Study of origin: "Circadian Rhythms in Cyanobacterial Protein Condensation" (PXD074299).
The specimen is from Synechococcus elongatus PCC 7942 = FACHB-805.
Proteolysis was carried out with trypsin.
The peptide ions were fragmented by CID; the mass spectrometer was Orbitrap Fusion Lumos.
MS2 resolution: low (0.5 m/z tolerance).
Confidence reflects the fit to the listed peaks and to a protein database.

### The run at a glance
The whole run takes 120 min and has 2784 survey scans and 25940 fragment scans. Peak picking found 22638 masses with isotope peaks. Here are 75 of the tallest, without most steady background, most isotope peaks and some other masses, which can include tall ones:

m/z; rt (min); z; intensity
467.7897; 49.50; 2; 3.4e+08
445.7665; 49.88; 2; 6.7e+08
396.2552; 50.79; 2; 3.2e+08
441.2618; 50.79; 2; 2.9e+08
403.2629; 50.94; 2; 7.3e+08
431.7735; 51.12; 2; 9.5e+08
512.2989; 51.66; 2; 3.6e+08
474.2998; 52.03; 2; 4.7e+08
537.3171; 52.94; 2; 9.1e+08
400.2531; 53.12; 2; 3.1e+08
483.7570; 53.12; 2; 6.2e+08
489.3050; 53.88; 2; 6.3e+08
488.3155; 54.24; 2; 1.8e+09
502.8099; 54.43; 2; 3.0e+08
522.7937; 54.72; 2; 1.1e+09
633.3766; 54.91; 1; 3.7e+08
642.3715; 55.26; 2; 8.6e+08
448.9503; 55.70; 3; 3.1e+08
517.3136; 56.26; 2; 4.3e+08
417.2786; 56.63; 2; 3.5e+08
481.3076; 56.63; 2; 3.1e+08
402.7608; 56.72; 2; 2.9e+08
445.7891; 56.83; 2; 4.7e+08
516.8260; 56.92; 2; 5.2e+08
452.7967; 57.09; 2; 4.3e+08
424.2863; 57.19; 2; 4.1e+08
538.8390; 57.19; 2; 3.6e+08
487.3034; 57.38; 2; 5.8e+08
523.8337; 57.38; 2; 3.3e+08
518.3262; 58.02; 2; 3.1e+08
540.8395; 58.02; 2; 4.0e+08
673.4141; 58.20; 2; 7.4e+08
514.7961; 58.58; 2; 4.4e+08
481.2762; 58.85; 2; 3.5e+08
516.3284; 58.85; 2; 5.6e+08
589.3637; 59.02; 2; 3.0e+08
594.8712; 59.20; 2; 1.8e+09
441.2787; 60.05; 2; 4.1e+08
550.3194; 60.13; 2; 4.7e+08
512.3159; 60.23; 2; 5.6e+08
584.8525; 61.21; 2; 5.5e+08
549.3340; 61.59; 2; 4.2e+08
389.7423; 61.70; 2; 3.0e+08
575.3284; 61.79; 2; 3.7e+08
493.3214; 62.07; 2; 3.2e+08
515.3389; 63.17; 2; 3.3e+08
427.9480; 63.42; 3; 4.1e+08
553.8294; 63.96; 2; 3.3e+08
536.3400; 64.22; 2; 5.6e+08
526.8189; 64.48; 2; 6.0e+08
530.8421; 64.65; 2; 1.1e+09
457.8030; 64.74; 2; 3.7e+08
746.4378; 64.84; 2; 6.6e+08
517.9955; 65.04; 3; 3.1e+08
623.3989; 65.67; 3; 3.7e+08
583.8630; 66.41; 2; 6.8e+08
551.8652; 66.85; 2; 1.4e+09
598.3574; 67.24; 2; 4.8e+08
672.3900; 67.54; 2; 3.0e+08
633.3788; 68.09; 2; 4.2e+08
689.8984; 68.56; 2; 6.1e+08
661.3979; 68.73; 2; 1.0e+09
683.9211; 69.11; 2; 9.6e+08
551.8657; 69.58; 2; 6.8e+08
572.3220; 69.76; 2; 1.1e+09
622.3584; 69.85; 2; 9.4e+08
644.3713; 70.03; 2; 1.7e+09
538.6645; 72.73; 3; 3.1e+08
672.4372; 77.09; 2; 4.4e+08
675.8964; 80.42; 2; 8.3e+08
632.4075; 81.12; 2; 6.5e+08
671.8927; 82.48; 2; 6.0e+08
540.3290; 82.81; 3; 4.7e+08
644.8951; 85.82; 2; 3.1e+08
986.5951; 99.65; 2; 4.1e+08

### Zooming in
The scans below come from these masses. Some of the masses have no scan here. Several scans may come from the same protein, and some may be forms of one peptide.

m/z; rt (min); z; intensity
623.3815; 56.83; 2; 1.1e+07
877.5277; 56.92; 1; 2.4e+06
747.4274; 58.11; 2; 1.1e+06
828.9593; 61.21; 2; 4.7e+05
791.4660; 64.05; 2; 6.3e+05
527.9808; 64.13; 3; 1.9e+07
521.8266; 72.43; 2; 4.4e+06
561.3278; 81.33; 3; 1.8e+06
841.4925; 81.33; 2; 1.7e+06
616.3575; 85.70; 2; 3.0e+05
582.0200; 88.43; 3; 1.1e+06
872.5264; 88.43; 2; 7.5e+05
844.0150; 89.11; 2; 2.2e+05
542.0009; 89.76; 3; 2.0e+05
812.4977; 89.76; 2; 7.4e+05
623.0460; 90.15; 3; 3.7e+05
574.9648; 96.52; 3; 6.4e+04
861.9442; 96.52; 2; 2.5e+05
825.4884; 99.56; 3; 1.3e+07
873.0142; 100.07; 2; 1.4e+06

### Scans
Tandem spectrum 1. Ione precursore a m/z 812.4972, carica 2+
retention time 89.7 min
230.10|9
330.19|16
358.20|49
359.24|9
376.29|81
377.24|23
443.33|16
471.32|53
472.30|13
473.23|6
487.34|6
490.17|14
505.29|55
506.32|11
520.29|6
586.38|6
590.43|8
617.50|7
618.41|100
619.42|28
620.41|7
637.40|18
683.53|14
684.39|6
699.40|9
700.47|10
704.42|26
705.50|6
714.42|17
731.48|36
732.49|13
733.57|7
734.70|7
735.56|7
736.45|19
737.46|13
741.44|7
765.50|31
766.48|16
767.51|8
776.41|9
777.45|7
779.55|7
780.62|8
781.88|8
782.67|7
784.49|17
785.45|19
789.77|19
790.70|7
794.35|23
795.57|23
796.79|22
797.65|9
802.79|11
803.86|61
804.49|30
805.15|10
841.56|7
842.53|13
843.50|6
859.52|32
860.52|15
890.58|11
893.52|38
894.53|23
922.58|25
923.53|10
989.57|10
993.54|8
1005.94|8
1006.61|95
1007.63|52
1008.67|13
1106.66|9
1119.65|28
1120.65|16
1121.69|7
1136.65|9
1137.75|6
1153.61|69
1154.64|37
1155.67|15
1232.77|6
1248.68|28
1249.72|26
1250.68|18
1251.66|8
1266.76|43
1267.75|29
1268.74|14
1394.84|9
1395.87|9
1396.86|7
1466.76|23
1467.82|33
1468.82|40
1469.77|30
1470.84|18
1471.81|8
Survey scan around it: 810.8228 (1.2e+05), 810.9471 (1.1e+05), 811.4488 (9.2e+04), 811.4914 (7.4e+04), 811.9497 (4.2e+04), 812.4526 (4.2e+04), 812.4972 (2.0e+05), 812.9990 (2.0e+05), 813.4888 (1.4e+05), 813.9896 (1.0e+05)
Labelled peaks:
mz,ion
618.41,y3 or b3
1006.61,y6
376.29,y1
1153.61,y7
803.86,p-H2O(2+)
505.29,y2
471.32,b2
1007.63,y6 isotope
358.20,b1
1266.76,y8
893.52,b5
1154.64,y7 isotope
731.48,y4
859.52,y5
765.50,b4
1267.75,y8 isotope
1248.68,b8
1119.65,b7
894.53,b5 isotope
377.24,y1 isotope
714.42,y4-NH3
443.33,a2
330.19,a1
1120.65,b7 isotope
766.48,b4 isotope
860.52,y5 isotope
472.30,b2 isotope
732.49,y4 isotope
842.53,y5-NH3
506.32,y2 isotope
989.57,b6-NH3 or y6-NH3
1136.65,y7-NH3
590.43,a3
841.56,y5-H2O
1137.75,y7-NH3 isotope
487.34,y2-H2O
843.50,y5-NH3 isotope
Leading candidate: [TMT6plex]-QIFFQIIEK[TMT6plex]
Chance of being right: 0.99
Source protein: Uncharacterized protein (Synpcc7942_0172, Q31RW5)

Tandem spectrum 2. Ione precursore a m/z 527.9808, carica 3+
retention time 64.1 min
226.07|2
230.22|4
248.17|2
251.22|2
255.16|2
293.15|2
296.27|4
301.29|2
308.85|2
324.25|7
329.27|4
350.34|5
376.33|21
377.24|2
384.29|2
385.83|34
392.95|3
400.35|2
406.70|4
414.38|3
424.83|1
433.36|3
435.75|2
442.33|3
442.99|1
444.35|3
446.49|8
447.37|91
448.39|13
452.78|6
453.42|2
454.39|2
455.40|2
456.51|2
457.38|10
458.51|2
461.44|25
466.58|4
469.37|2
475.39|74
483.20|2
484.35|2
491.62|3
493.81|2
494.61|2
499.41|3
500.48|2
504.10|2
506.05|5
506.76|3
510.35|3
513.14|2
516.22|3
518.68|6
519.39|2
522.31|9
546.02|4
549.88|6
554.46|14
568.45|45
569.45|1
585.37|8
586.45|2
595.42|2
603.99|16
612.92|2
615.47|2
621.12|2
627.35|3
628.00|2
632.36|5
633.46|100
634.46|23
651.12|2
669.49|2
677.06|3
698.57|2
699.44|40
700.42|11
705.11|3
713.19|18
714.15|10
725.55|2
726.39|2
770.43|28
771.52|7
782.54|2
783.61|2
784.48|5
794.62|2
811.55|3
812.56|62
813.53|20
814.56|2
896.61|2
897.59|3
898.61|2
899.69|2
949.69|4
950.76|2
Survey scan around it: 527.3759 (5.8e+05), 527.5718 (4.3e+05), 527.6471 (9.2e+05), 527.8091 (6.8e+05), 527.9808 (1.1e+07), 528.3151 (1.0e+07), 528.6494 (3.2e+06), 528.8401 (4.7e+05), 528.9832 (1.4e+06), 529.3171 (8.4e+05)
Labelled peaks:
mz,ion
633.46,y3
447.37,y2
475.39,b7(2+)
812.56,b6
568.45,b8(2+)
699.44,b5
385.83,y4(2+)
770.43,y4
634.46,y3 isotope
376.33,y1
813.53,b6 isotope
603.99,b9(2+)
448.39,y2 isotope
700.42,b5 isotope
457.38,b3
522.31,p-H2O(3+)
585.37,b4
771.52,y4 isotope
329.27,b1
949.69,b7
499.41,y6(2+)
442.33,y5(2+)
627.35,y9(2+)
377.24,y1 isotope
586.45,b4 isotope
950.76,b7 isotope
458.51,b3 isotope
Leading candidate: [TMT6plex]-VGAQNIHWAK[TMT6plex]
Chance of being right: 0.99
Source protein: Triosephosphate isomerase (tpiA, Q31NS8)

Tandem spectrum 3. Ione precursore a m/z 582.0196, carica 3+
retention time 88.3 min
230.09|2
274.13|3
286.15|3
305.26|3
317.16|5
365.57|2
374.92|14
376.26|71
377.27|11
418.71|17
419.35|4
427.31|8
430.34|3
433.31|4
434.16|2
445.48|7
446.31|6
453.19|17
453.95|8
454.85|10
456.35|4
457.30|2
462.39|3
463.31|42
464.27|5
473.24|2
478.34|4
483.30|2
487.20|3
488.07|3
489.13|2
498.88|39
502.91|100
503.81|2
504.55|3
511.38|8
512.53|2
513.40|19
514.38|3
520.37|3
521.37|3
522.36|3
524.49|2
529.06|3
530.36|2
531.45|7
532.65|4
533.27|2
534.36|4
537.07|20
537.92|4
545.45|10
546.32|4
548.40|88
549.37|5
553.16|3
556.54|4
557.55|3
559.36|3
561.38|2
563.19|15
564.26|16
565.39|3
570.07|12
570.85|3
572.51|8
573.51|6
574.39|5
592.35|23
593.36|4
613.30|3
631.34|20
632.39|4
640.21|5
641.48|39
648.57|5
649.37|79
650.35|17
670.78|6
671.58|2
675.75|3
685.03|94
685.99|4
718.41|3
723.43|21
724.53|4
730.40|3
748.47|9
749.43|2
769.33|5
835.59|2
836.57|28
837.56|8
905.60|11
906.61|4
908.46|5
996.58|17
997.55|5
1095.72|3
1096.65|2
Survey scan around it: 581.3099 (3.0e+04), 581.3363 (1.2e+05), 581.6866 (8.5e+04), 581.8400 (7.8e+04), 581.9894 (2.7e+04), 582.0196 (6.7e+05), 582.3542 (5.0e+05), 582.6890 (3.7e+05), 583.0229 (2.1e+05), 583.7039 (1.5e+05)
Labelled peaks:
mz,ion
685.03,b11(2+)
548.40,b8(2+)
649.37,y4
376.26,y1
463.31,y2
641.48,b10(2+)
498.88,b7(2+)
836.57,b6
592.35,y3
723.43,b5
631.34,y4-H2O
513.40,b3
996.58,b7
418.71,b6(2+)
650.35,y4 isotope
374.92,y5(2+)
377.27,y1 isotope
454.85,y6(2+)
748.47,y5
837.56,b6 isotope
511.38,y7(2+)
997.55,b7 isotope
464.27,y2 isotope
908.46,y6
724.53,b5 isotope
632.39,y4-H2O isotope
593.36,y3 isotope
514.38,b3 isotope
730.40,y5-H2O
1095.72,b8
749.43,y5 isotope
1096.65,b8 isotope
Leading candidate: [TMT6plex]-GLLPILC[Carbamidomethyl]VGESK[TMT6plex]
Chance of being right: 0.99
Source protein: Triosephosphate isomerase (tpiA, Q31NS8)

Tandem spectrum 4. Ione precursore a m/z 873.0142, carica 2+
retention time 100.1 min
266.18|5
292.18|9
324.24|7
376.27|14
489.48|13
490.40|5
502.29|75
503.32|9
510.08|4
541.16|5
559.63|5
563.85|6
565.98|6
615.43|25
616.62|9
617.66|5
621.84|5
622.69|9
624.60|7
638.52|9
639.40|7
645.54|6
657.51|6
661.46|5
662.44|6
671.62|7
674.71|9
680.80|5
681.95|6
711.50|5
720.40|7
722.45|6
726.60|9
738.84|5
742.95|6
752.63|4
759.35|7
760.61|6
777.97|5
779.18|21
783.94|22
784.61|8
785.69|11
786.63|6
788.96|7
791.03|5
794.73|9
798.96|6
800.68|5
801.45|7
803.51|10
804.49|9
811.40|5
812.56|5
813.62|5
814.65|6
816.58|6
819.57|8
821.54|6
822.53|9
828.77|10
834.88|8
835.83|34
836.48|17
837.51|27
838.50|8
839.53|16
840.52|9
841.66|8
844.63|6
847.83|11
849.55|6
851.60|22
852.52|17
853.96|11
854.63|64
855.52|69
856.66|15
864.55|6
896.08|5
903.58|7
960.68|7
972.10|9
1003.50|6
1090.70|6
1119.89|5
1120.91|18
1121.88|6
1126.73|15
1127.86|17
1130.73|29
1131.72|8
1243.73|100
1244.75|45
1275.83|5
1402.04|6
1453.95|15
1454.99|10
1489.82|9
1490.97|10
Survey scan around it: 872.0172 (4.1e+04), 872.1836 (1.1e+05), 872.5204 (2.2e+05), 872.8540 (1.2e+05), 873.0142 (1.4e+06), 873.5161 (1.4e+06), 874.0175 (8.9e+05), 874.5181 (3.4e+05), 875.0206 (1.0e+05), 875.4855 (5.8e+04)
Labelled peaks:
mz,ion
1243.73,b10
502.29,y4
1244.75,b10 isotope
1130.73,b9
615.43,y5
1453.95,b12
785.69,y7 or a6
1454.99,b12 isotope
292.18,y2
726.60,b5
616.62,y5 isotope
503.32,y4 isotope
1131.72,b9 isotope
960.68,b7
711.50,y6-NH3
Leading candidate: [TMT6plex]-LLAAQSFGLLPILC[Carbamidomethyl]
Chance of being right: 0.65
Source protein: Triosephosphate isomerase (tpiA, Q31NS8), if the peptide is right

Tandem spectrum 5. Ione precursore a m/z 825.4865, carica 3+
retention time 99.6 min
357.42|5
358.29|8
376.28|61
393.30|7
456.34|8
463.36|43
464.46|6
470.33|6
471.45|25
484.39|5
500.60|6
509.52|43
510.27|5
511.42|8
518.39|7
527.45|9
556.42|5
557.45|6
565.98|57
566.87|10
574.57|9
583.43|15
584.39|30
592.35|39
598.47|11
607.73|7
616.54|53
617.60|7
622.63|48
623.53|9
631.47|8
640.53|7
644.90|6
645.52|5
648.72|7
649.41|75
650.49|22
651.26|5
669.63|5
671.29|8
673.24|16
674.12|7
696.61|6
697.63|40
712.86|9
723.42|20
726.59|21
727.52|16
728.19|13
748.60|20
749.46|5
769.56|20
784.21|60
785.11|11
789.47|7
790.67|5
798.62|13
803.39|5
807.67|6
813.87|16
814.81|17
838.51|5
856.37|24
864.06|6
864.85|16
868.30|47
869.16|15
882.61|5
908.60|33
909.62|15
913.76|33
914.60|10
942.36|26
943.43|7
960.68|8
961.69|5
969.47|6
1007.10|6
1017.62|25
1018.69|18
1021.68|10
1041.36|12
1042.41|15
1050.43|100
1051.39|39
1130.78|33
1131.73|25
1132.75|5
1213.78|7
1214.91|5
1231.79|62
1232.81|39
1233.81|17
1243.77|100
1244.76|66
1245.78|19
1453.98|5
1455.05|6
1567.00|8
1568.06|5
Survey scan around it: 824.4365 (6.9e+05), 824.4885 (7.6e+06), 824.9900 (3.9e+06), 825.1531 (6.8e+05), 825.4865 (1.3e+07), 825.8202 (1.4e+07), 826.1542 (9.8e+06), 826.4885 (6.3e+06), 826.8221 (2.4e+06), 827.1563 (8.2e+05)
Compared with scan 3, this peptide measures about 730.40 Da heavier. The peaks in common include scan 3's y1, y2, y3, y4, y5, y6 and y7(2+). Moved by the same mass, divided by the ion's charge: scan 3's b3 to 1243.77 (b10 here), b5 to 1453.98 (b12 here), b6 to 1567.00 (b13 here), b6(2+) to 784.21 (b13(2+) here), b7(2+) to 864.06 (b14(2+) here).
Labelled peaks:
mz,ion
1243.77,b10
1050.43,b18(2+)
649.41,y4
1244.76,b10 isotope
1231.79,y9
376.28,y1
784.21,b13(2+)
565.98,b9(2+)
616.54,y9(2+)
622.63,b10(2+)
463.36,y2
509.52,b8(2+) or b3-H2O
1232.81,y9 isotope
592.35,y3
1130.78,b9
913.76,b15(2+)
908.60,y6
942.36,b16(2+)
1131.73,b9 isotope
1017.62,b8
650.49,y4 isotope
726.59,b5
748.60,y5
1018.69,b8 isotope
673.24,y10(2+)
909.62,y6 isotope
1041.36,b18-H2O(2+)
598.47,b4
1021.68,y7
527.45,b3
511.42,y7(2+)
456.34,b2
631.47,y4-H2O
358.29,y1-H2O
960.68,b7
1567.00,b13
464.46,y2 isotope
864.06,b14(2+)
749.46,y5 isotope
1568.06,b13 isotope
1453.98,b12
961.69,b7 isotope
Leading candidate: [TMT6plex]-LLAAQSFGLLPILC[Carbamidomethyl]VGESK[TMT6plex]
Chance of being right: 0.99
Source protein: Triosephosphate isomerase (tpiA, Q31NS8)

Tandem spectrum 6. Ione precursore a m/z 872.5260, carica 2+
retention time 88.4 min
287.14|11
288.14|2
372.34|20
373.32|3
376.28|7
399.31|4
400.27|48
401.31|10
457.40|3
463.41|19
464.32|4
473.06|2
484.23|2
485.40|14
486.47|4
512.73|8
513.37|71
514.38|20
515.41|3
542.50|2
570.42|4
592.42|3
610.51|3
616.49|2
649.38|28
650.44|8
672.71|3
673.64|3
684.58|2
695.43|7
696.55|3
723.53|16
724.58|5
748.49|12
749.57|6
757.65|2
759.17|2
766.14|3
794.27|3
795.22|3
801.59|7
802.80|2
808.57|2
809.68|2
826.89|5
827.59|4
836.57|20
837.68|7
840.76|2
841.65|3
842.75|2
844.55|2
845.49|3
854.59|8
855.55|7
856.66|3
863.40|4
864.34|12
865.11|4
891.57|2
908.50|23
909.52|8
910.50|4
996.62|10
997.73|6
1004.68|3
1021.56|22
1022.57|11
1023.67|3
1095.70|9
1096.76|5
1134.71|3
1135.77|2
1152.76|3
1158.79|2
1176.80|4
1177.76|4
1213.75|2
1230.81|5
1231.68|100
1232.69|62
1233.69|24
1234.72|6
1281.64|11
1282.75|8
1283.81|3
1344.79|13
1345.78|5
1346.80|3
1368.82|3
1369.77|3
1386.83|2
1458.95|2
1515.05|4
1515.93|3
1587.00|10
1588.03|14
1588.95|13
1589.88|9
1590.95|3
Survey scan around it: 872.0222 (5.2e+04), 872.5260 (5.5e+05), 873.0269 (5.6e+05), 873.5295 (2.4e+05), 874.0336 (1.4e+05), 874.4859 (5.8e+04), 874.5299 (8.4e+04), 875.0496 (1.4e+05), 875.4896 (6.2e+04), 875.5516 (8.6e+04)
Same neutral mass as scan 3, in a different charge state and at about the same time. Shared peaks include scan 3's b6, b7, b8, y1, y2, y4, y5 and y6.
Labelled peaks:
mz,ion
1231.68,y9
513.37,b3
1232.69,y9 isotope
400.27,b2
649.38,y4
908.50,y6
1021.56,y7
514.38,b3 isotope
372.34,a2
836.57,b6
463.41,y2
723.53,b5
485.40,a3
1344.79,y10
864.34,p-NH3(2+)
748.49,y5
287.14,b1
1022.57,y7 isotope
1281.64,b10
401.31,b2 isotope
996.62,b7
1095.70,b8
909.52,y6 isotope
1282.75,b10 isotope
650.44,y4 isotope
376.28,y1
695.43,a5
837.68,b6 isotope
997.73,b7 isotope
749.57,y5 isotope
724.58,b5 isotope
1096.76,b8 isotope
1345.78,y10 isotope
464.32,y2 isotope
610.51,b4
1368.82,b11
1152.76,b9
1369.77,b11 isotope
1213.75,y9-H2O
Leading candidate: [TMT6plex]-GLLPILC[Carbamidomethyl]VGESK[TMT6plex]
Chance of being right: 0.99
Source protein: Triosephosphate isomerase (tpiA, Q31NS8)

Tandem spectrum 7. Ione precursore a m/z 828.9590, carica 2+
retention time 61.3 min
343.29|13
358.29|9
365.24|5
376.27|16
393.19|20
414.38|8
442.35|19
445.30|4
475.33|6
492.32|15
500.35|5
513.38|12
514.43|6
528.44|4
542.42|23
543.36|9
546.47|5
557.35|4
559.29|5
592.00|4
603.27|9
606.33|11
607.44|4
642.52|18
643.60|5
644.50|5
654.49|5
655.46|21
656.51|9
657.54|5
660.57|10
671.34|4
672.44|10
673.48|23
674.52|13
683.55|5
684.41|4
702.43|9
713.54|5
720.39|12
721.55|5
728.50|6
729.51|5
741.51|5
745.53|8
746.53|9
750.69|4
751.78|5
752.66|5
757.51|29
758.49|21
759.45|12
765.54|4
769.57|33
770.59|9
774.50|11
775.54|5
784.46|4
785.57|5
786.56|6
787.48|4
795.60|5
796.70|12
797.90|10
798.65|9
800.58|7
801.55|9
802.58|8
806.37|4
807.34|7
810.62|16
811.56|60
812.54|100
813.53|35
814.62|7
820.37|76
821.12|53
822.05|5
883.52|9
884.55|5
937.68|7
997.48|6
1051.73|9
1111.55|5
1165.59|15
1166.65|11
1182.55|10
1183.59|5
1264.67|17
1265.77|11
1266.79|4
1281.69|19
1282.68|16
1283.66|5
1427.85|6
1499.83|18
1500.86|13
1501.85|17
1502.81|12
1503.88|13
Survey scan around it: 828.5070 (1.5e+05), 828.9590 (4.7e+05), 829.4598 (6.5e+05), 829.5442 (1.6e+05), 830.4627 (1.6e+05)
Labelled peaks:
mz,ion
820.37,p-H2O(2+)
393.19,b1
1281.69,b9
1264.67,y9
1282.68,b9 isotope
376.27,y1
492.32,b2
1165.59,y8
720.39,b4
1265.77,y9 isotope
774.50,y5
606.33,b3
1166.65,y8 isotope
1182.55,b8
358.29,y1-H2O
702.43,b4-H2O
883.52,b5
475.33,y2
997.48,b6
884.55,b5 isotope
365.24,a1
1111.55,b7
546.47,y3
1183.59,b8 isotope
775.54,y5 isotope
721.55,b4 isotope
607.44,b3 isotope
528.44,y3-H2O
Leading candidate: [TMT6plex]-YVNNYNNAVK[TMT6plex]
Chance of being right: 0.99
Source protein: Superoxide dismutase [Fe] (sodB, P18655)

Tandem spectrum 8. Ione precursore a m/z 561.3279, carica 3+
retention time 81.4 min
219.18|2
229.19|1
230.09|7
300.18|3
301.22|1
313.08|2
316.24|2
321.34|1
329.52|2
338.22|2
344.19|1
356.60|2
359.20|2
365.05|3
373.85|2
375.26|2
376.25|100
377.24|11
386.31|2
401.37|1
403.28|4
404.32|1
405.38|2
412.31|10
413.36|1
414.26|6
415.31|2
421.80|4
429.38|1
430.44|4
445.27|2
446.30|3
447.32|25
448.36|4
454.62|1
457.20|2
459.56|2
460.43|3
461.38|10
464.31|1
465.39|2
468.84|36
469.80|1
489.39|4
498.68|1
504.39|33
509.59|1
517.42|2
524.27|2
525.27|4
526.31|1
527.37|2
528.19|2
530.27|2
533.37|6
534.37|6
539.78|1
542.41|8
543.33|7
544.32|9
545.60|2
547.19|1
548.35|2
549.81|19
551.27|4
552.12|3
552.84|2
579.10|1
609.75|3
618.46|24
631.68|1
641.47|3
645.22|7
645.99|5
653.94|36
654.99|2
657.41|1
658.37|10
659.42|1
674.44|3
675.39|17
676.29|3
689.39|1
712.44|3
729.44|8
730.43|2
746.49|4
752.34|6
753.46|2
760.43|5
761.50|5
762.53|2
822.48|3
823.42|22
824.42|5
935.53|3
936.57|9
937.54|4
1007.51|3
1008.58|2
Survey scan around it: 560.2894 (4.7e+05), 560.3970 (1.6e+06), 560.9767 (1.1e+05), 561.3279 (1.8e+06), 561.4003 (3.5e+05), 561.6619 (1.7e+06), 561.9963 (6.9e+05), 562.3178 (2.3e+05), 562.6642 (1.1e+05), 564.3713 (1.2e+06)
Labelled peaks:
mz,ion
376.25,y1
468.84,b6(2+)
653.94,b10(2+)
504.39,b7(2+)
447.32,y2
618.46,b9(2+)
823.42,b5
675.39,y4
377.24,y1 isotope
658.37,y4-NH3
412.31,b5(2+)
936.57,b6
544.32,y3-NH3
729.44,y5-NH3
752.34,b4
824.42,b5 isotope
746.49,y5
448.36,y2 isotope
937.54,b6 isotope
1007.51,b7
676.29,y4 isotope
1008.58,b7 isotope
730.43,y5-NH3 isotope
373.85,y5(2+)
753.46,b4 isotope
659.42,y4-NH3 isotope
Leading candidate: [TMT6plex]-EFFVAIANNAK[TMT6plex]
Chance of being right: 0.99
Source protein: Imidazoleglycerol-phosphate dehydratase (hisB, Q31S12)

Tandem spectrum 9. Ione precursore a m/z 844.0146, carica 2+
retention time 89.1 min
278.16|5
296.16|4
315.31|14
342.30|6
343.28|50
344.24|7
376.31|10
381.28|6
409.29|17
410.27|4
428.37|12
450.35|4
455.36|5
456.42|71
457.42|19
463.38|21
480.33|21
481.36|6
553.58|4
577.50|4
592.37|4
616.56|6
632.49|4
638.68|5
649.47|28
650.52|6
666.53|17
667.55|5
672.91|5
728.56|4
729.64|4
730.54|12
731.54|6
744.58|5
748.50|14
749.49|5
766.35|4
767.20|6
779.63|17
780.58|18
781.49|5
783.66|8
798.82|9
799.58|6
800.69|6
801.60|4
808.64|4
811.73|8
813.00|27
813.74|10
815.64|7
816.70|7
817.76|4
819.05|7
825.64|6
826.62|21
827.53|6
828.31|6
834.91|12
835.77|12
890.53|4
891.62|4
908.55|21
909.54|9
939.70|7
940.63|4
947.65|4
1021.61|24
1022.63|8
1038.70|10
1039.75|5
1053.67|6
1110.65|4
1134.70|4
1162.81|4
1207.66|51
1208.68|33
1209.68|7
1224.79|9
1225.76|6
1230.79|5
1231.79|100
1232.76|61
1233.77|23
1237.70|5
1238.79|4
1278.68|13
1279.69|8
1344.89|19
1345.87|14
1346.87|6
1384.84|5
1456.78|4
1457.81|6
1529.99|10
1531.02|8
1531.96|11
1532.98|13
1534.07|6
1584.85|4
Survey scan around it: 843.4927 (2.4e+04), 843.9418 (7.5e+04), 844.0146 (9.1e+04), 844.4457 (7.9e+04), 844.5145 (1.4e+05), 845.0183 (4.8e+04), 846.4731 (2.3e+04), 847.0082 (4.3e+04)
Compared with scan 3, this peptide measures about 57.02 Da lighter. Recurring here: scan 3's y1, y2, y3, y4, y5 and y6. Shifted by that mass: that scan's b3 to 456.42 (b2 here), b5 to 666.53 (b4 here), b6 to 779.63 (b5 here), b7 to 939.70 (b6 here), b8 to 1038.70 (b7 here).
Labelled peaks:
mz,ion
1231.79,y9
456.42,b2
1232.76,y9 isotope
343.28,b1
649.47,y4
1021.61,y7
908.55,y6
463.38,y2
1344.89,y10
457.42,b2 isotope
779.63,b5
666.53,b4
748.50,y5
315.31,a1
1345.87,y10 isotope
428.37,a2
730.54,y5-H2O
834.91,p-H2O(2+)
376.31,y1
1038.70,b7
1224.79,b9
909.54,y6 isotope
1022.63,y7 isotope
939.70,b6
650.52,y4 isotope
616.56,y9(2+)
1225.76,b9 isotope
749.49,y5 isotope
1039.75,b7 isotope
667.55,b4 isotope
672.91,y10(2+)
940.63,b6 isotope
1134.70,y8
592.37,y3
632.49,y4-NH3
553.58,b3
890.53,y6-H2O
Leading candidate: [TMT6plex]-LLPILC[Carbamidomethyl]VGESK[TMT6plex]
Chance of being right: 0.99
Source protein: Triosephosphate isomerase (tpiA, Q31NS8)

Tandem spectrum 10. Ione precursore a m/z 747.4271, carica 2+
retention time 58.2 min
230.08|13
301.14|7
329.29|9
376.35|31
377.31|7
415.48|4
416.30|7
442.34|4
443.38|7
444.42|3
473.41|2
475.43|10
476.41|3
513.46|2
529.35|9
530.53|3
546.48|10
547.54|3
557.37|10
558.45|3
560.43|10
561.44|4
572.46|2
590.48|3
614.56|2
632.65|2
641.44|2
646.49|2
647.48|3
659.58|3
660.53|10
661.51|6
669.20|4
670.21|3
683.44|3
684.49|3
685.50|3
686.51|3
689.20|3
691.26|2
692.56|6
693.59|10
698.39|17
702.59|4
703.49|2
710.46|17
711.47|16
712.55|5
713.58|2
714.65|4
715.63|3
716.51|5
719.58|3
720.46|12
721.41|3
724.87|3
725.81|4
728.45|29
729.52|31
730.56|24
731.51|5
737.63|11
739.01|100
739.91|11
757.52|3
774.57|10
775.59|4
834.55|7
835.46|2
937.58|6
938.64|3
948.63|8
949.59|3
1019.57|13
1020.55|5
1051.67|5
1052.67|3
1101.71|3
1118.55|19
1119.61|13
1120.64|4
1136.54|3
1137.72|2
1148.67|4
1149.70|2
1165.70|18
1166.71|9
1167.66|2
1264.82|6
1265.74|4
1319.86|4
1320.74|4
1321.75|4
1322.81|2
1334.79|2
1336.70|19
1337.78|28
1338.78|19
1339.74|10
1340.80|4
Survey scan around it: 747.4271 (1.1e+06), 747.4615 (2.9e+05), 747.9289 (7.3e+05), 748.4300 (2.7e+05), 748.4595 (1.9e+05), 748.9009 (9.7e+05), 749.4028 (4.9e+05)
Relative to scan 7, the neutral mass is about 163.06 Da lighter. Shared peaks include that scan's y1, y2, y3, y5 and y8. Moved by the same mass: scan 7's b2 to 329.29 (b1 here), b3 to 443.38 (b2 here), b4 to 557.37 (b3 here), b5 to 720.46 (b4 here), b6 to 834.55 (b5 here).
Labelled peaks:
mz,ion
376.35,y1
1118.55,b8
1165.70,y8
1119.61,b8 isotope
1019.57,b7
720.46,b4
774.57,y5
546.48,y3
475.43,y2
660.53,y4
557.37,b3
1166.71,y8 isotope
329.29,b1
529.35,a3
948.63,b6
834.55,b5
443.38,b2
377.31,y1 isotope
937.58,y6
1020.55,b7 isotope
1051.67,y7
1148.67,y8-NH3
775.59,y5 isotope
949.59,b6 isotope
1052.67,y7 isotope
721.41,b4 isotope
444.42,b2 isotope
757.52,y5-NH3
476.41,y2 isotope
547.54,y3 isotope
938.64,y6 isotope
1101.71,b8-NH3
558.45,b3 isotope
835.46,b5 isotope
1149.70,y8-NH3 isotope
Leading candidate: [TMT6plex]-VNNYNNAVK[TMT6plex]
Chance of being right: 0.99
Source protein: Superoxide dismutase [Fe] (sodB, P18655)

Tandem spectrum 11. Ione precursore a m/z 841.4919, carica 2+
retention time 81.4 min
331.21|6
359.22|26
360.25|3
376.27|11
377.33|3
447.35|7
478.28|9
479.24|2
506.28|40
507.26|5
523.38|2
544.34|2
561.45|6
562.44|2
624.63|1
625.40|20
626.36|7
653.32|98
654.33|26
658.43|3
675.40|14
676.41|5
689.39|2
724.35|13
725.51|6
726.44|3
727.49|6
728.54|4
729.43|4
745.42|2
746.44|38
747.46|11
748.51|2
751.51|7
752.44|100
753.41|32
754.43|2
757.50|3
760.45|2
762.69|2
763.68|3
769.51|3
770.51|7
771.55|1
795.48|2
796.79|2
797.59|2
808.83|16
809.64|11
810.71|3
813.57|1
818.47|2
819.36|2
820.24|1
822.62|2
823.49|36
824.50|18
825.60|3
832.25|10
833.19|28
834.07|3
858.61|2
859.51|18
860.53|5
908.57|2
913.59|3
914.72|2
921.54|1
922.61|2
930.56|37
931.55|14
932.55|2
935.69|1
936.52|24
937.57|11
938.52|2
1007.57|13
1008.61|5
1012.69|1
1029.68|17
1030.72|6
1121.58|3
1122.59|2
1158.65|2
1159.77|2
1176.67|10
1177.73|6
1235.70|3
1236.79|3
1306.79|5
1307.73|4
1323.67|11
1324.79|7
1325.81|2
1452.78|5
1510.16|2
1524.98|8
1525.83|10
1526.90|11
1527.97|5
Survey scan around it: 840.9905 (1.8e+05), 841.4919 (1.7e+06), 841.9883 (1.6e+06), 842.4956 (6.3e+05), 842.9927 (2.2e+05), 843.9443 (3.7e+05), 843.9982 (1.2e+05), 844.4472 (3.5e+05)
Same neutral mass as scan 8, in a different charge state and at about the same time. The peaks in common include scan 8's b4, b5, b6, b7, y1, y2, y4 and y5.
Labelled peaks:
mz,ion
752.44,b4
653.32,b3
506.28,b2
746.44,y5
930.56,y7
823.49,b5
753.41,b4 isotope
654.33,b3 isotope
359.22,b1
936.52,b6
625.40,a3
859.51,y6
824.50,b5 isotope
1029.68,y8
931.55,y7 isotope
675.40,y4
724.35,a4
1007.57,b7
937.57,b6 isotope
376.27,y1
1323.67,y10
747.46,y5 isotope
1176.67,y9
832.25,p-H2O(2+)
478.28,a2
1324.79,y10 isotope
447.35,y2
1030.72,y8 isotope
561.45,y3
331.21,a1
1177.73,y9 isotope
860.53,y6 isotope
507.26,b2 isotope
1008.61,b7 isotope
676.41,y4 isotope
729.43,y5-NH3
1121.58,b8
658.43,y4-NH3
913.59,y7-NH3
377.33,y1 isotope
1235.70,b9
1236.79,b9 isotope
360.25,b1 isotope
1122.59,b8 isotope
908.57,a6
562.44,y3 isotope
Leading candidate: [TMT6plex]-EFFVAIANNAK[TMT6plex]
Chance of being right: 0.90
Source protein: Imidazoleglycerol-phosphate dehydratase (hisB, Q31S12)

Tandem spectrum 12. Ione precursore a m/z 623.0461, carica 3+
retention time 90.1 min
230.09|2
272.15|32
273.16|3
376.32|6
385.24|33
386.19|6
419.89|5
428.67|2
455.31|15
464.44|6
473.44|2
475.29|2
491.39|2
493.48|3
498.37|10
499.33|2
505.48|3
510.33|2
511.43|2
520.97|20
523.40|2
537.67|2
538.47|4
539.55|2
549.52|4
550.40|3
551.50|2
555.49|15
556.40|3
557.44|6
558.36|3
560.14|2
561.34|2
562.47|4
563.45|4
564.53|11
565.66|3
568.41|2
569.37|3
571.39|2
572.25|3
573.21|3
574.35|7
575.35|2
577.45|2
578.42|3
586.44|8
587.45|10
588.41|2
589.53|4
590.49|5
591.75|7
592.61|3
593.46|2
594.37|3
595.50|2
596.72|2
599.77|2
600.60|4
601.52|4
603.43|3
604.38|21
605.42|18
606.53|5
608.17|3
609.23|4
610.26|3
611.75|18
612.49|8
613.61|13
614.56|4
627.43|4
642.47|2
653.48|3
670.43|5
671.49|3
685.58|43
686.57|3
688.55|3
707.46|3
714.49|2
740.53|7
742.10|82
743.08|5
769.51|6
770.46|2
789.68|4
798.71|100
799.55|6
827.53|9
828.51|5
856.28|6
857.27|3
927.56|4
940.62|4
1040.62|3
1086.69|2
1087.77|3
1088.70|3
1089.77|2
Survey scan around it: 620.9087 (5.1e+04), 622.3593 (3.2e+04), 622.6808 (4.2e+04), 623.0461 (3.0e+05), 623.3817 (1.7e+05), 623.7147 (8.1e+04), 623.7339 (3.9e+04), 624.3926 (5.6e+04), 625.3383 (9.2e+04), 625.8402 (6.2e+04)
Labelled peaks:
mz,ion
798.71,b14(2+)
742.10,b13(2+)
685.58,b12(2+)
385.24,y3
272.15,y2
520.97,b9(2+)
455.31,b8-H2O(2+)
555.49,b10-H2O(2+)
613.61,b4
564.53,b10(2+)
498.37,y4
827.53,y7
740.53,y6
769.51,b6
386.19,y3 isotope
670.43,b5
627.43,y5
940.62,y8
614.56,b4 isotope
927.56,b8
1040.62,b9
499.33,y4 isotope
770.46,b6 isotope
Leading candidate: [TMT6plex]-LAAQGVSALSLELIPR
Chance of being right: 0.99
Source protein: proton-translocating NAD(P)(+) transhydrogenase (Synpcc7942_1612, Q31MS7)

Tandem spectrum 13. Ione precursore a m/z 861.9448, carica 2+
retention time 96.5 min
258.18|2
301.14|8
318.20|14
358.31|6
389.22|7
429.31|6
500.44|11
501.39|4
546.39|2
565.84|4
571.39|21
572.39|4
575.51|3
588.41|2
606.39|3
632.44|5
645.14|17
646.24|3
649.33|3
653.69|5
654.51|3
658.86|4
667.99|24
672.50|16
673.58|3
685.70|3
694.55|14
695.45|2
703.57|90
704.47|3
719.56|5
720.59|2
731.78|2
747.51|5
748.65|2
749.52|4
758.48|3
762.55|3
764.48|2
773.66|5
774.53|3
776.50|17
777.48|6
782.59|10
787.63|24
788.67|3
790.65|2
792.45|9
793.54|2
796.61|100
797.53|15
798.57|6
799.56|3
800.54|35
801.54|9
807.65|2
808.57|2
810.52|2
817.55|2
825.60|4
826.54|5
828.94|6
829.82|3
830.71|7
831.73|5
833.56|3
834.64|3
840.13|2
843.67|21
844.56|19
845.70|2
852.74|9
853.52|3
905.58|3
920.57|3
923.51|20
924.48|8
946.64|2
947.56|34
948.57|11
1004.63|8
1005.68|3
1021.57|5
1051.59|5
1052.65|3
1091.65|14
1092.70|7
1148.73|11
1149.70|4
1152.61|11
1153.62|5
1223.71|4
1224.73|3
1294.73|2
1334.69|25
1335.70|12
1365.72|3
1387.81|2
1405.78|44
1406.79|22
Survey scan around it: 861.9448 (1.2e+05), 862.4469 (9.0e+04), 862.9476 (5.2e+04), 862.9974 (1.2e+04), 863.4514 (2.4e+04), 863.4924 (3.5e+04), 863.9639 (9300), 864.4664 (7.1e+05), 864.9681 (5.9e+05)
Labelled peaks:
mz,ion
1405.78,b12
800.54,b6
947.56,b7
1334.69,b11
1406.79,b12 isotope
571.39,b4
923.51,y8
776.50,y7
672.50,b5
1091.65,b9
318.20,y2
1335.70,b11 isotope
500.44,b3
948.57,b7 isotope
1148.73,b10
1152.61,y10
782.59,b6-H2O
801.54,b6 isotope
1004.63,b8
924.48,y8 isotope
1092.70,b9 isotope
389.22,y3
429.31,b2
777.48,y7 isotope
358.31,b1
1153.62,y10 isotope
1051.59,y9
632.44,y5
719.56,y6
1223.71,y11
501.39,b3 isotope
1149.70,b10 isotope
572.39,b4 isotope
1005.68,b8 isotope
1224.73,y11 isotope
1365.72,y13
758.48,y7-H2O
673.58,b5 isotope
575.51,y4
905.58,y8-H2O
1052.65,y9 isotope
1387.81,b12-H2O
1294.73,y12
720.59,y6 isotope
Leading candidate: [TMT6plex]-QAAATQFGSGWAWL
Chance of being right: 0.99
Source protein: Superoxide dismutase [Fe] (sodB, P18655)

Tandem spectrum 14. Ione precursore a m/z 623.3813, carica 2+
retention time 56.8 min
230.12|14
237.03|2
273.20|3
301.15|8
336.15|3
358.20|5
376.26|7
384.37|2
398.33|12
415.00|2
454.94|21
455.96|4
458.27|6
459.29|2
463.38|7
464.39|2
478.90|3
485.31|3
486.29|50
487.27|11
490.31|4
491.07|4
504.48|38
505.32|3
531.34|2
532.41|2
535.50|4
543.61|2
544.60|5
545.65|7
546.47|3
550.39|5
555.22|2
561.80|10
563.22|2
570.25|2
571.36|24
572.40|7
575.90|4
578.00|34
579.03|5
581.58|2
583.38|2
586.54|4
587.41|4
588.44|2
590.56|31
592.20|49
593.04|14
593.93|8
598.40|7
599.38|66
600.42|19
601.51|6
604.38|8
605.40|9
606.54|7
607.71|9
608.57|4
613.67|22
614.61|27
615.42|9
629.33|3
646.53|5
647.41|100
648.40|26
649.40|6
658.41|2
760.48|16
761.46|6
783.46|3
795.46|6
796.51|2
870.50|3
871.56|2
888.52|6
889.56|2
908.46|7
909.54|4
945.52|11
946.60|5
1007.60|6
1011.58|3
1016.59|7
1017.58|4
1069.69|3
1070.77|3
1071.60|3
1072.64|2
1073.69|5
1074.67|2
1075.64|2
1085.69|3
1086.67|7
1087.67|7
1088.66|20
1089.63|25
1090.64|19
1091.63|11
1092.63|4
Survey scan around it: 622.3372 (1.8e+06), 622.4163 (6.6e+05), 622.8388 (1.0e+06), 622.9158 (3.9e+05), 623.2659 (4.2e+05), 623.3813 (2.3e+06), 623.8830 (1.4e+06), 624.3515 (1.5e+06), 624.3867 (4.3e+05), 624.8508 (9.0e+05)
Labelled peaks:
mz,ion
647.41,y4
599.38,b4
486.29,b3
614.61,p-H2O(2+)
648.40,y4 isotope
571.36,a4
600.42,b4 isotope
760.48,y5
487.27,b3 isotope
945.52,y7
301.15,b1
463.38,y2
376.26,y1
888.52,y6
458.27,a3
761.46,y5 isotope
358.20,b2
946.60,y7 isotope
550.39,y3
273.20,a1
783.46,b6
464.39,y2 isotope
889.56,y6 isotope
Leading candidate: [TMT6plex]-AGQIPSSK[TMT6plex]
Chance of being right: 0.99
Source protein: Imidazoleglycerol-phosphate dehydratase (hisB, Q31S12)

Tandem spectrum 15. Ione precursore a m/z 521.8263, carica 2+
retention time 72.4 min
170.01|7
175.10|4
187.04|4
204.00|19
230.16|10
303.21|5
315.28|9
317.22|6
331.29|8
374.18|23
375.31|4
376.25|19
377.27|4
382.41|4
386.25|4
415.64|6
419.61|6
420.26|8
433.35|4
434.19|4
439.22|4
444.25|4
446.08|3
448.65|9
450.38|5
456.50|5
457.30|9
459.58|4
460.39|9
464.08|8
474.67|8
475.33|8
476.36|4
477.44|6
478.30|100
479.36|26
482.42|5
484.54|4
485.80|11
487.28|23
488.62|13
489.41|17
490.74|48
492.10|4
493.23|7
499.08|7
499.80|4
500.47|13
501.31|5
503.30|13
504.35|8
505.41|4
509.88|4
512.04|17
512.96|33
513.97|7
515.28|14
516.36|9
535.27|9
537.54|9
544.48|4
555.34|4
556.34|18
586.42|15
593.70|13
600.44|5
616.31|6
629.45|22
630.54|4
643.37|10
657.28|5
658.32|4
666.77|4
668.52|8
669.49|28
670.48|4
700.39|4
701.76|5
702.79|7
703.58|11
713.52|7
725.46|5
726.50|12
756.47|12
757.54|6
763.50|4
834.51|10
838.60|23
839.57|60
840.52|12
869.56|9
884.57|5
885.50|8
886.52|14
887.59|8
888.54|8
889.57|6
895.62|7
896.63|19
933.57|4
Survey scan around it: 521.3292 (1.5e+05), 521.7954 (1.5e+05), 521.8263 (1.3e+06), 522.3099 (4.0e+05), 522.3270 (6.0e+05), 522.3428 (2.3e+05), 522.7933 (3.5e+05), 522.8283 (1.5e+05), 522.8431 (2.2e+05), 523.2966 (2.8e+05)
Labelled peaks:
mz,ion
839.57,b6
512.96,p-H2O(2+)
669.49,b4
374.18,y4
487.28,y5
204.00,y2
896.63,b7
556.34,b3
586.42,y6
840.52,b6 isotope
726.50,b5
457.30,b2
317.22,y3
375.31,y4 isotope
187.04,y2-NH3
670.48,b4 isotope
439.22,b2-H2O
Leading candidate: [TMT6plex]-QVVLGLGQ
Chance of being right: 0.99
Source protein: Gamma-glutamyl phosphate reductase (proA, Q31KZ6)

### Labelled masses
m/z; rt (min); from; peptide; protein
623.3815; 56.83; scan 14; [TMT6plex]-AGQIPSSK[TMT6plex]; hisB
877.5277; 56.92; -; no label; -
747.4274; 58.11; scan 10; [TMT6plex]-VNNYNNAVK[TMT6plex]; sodB
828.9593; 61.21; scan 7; [TMT6plex]-YVNNYNNAVK[TMT6plex]; sodB
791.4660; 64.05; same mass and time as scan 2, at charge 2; [TMT6plex]-VGAQNIHWAK[TMT6plex]; tpiA
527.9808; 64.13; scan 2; [TMT6plex]-VGAQNIHWAK[TMT6plex]; tpiA
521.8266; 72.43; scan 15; [TMT6plex]-QVVLGLGQ; proA
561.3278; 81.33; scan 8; [TMT6plex]-EFFVAIANNAK[TMT6plex]; hisB
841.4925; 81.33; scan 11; [TMT6plex]-EFFVAIANNAK[TMT6plex]; hisB
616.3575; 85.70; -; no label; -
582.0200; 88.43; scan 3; [TMT6plex]-GLLPILC[Carbamidomethyl]VGESK[TMT6plex]; tpiA
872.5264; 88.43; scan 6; [TMT6plex]-GLLPILC[Carbamidomethyl]VGESK[TMT6plex]; tpiA
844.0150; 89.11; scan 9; [TMT6plex]-LLPILC[Carbamidomethyl]VGESK[TMT6plex]; tpiA
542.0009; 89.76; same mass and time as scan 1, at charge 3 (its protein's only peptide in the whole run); [TMT6plex]-QIFFQIIEK[TMT6plex]; Uncharacterized protein (Q31RW5) (rests on one peptide)
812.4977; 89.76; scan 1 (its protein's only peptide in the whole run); [TMT6plex]-QIFFQIIEK[TMT6plex]; Uncharacterized protein (Q31RW5) (rests on one peptide)
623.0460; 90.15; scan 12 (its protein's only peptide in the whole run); [TMT6plex]-LAAQGVSALSLELIPR; proton-translocating NAD(P)(+) transhydrogenase (Q31MS7) (rests on one peptide)
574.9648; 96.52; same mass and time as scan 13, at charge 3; [TMT6plex]-QAAATQFGSGWAWL; sodB
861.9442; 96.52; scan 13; [TMT6plex]-QAAATQFGSGWAWL; sodB
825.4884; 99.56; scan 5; [TMT6plex]-LLAAQSFGLLPILC[Carbamidomethyl]VGESK[TMT6plex]; tpiA
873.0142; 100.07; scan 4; [TMT6plex]-LLAAQSFGLLPILC[Carbamidomethyl] (uncertain); tpiA, if the peptide is right

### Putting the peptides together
- Scans 2, 3, 5, 6 and 9: 4 peptides of Triosephosphate isomerase (tpiA, Q31NS8). These scans cover residues 83-92 and 135-153 of its 263 residues. Scan 4 may belong here too.
- Scans 7, 10 and 13: 3 peptides of Superoxide dismutase [Fe] (sodB, P18655). These scans cover residues 35-44 and 118-131 of its 201 residues.
- Scans 8, 11 and 14: 2 peptides of Imidazoleglycerol-phosphate dehydratase (hisB, Q31S12). These scans cover residues 150-160 and 199-206 of its 209 residues.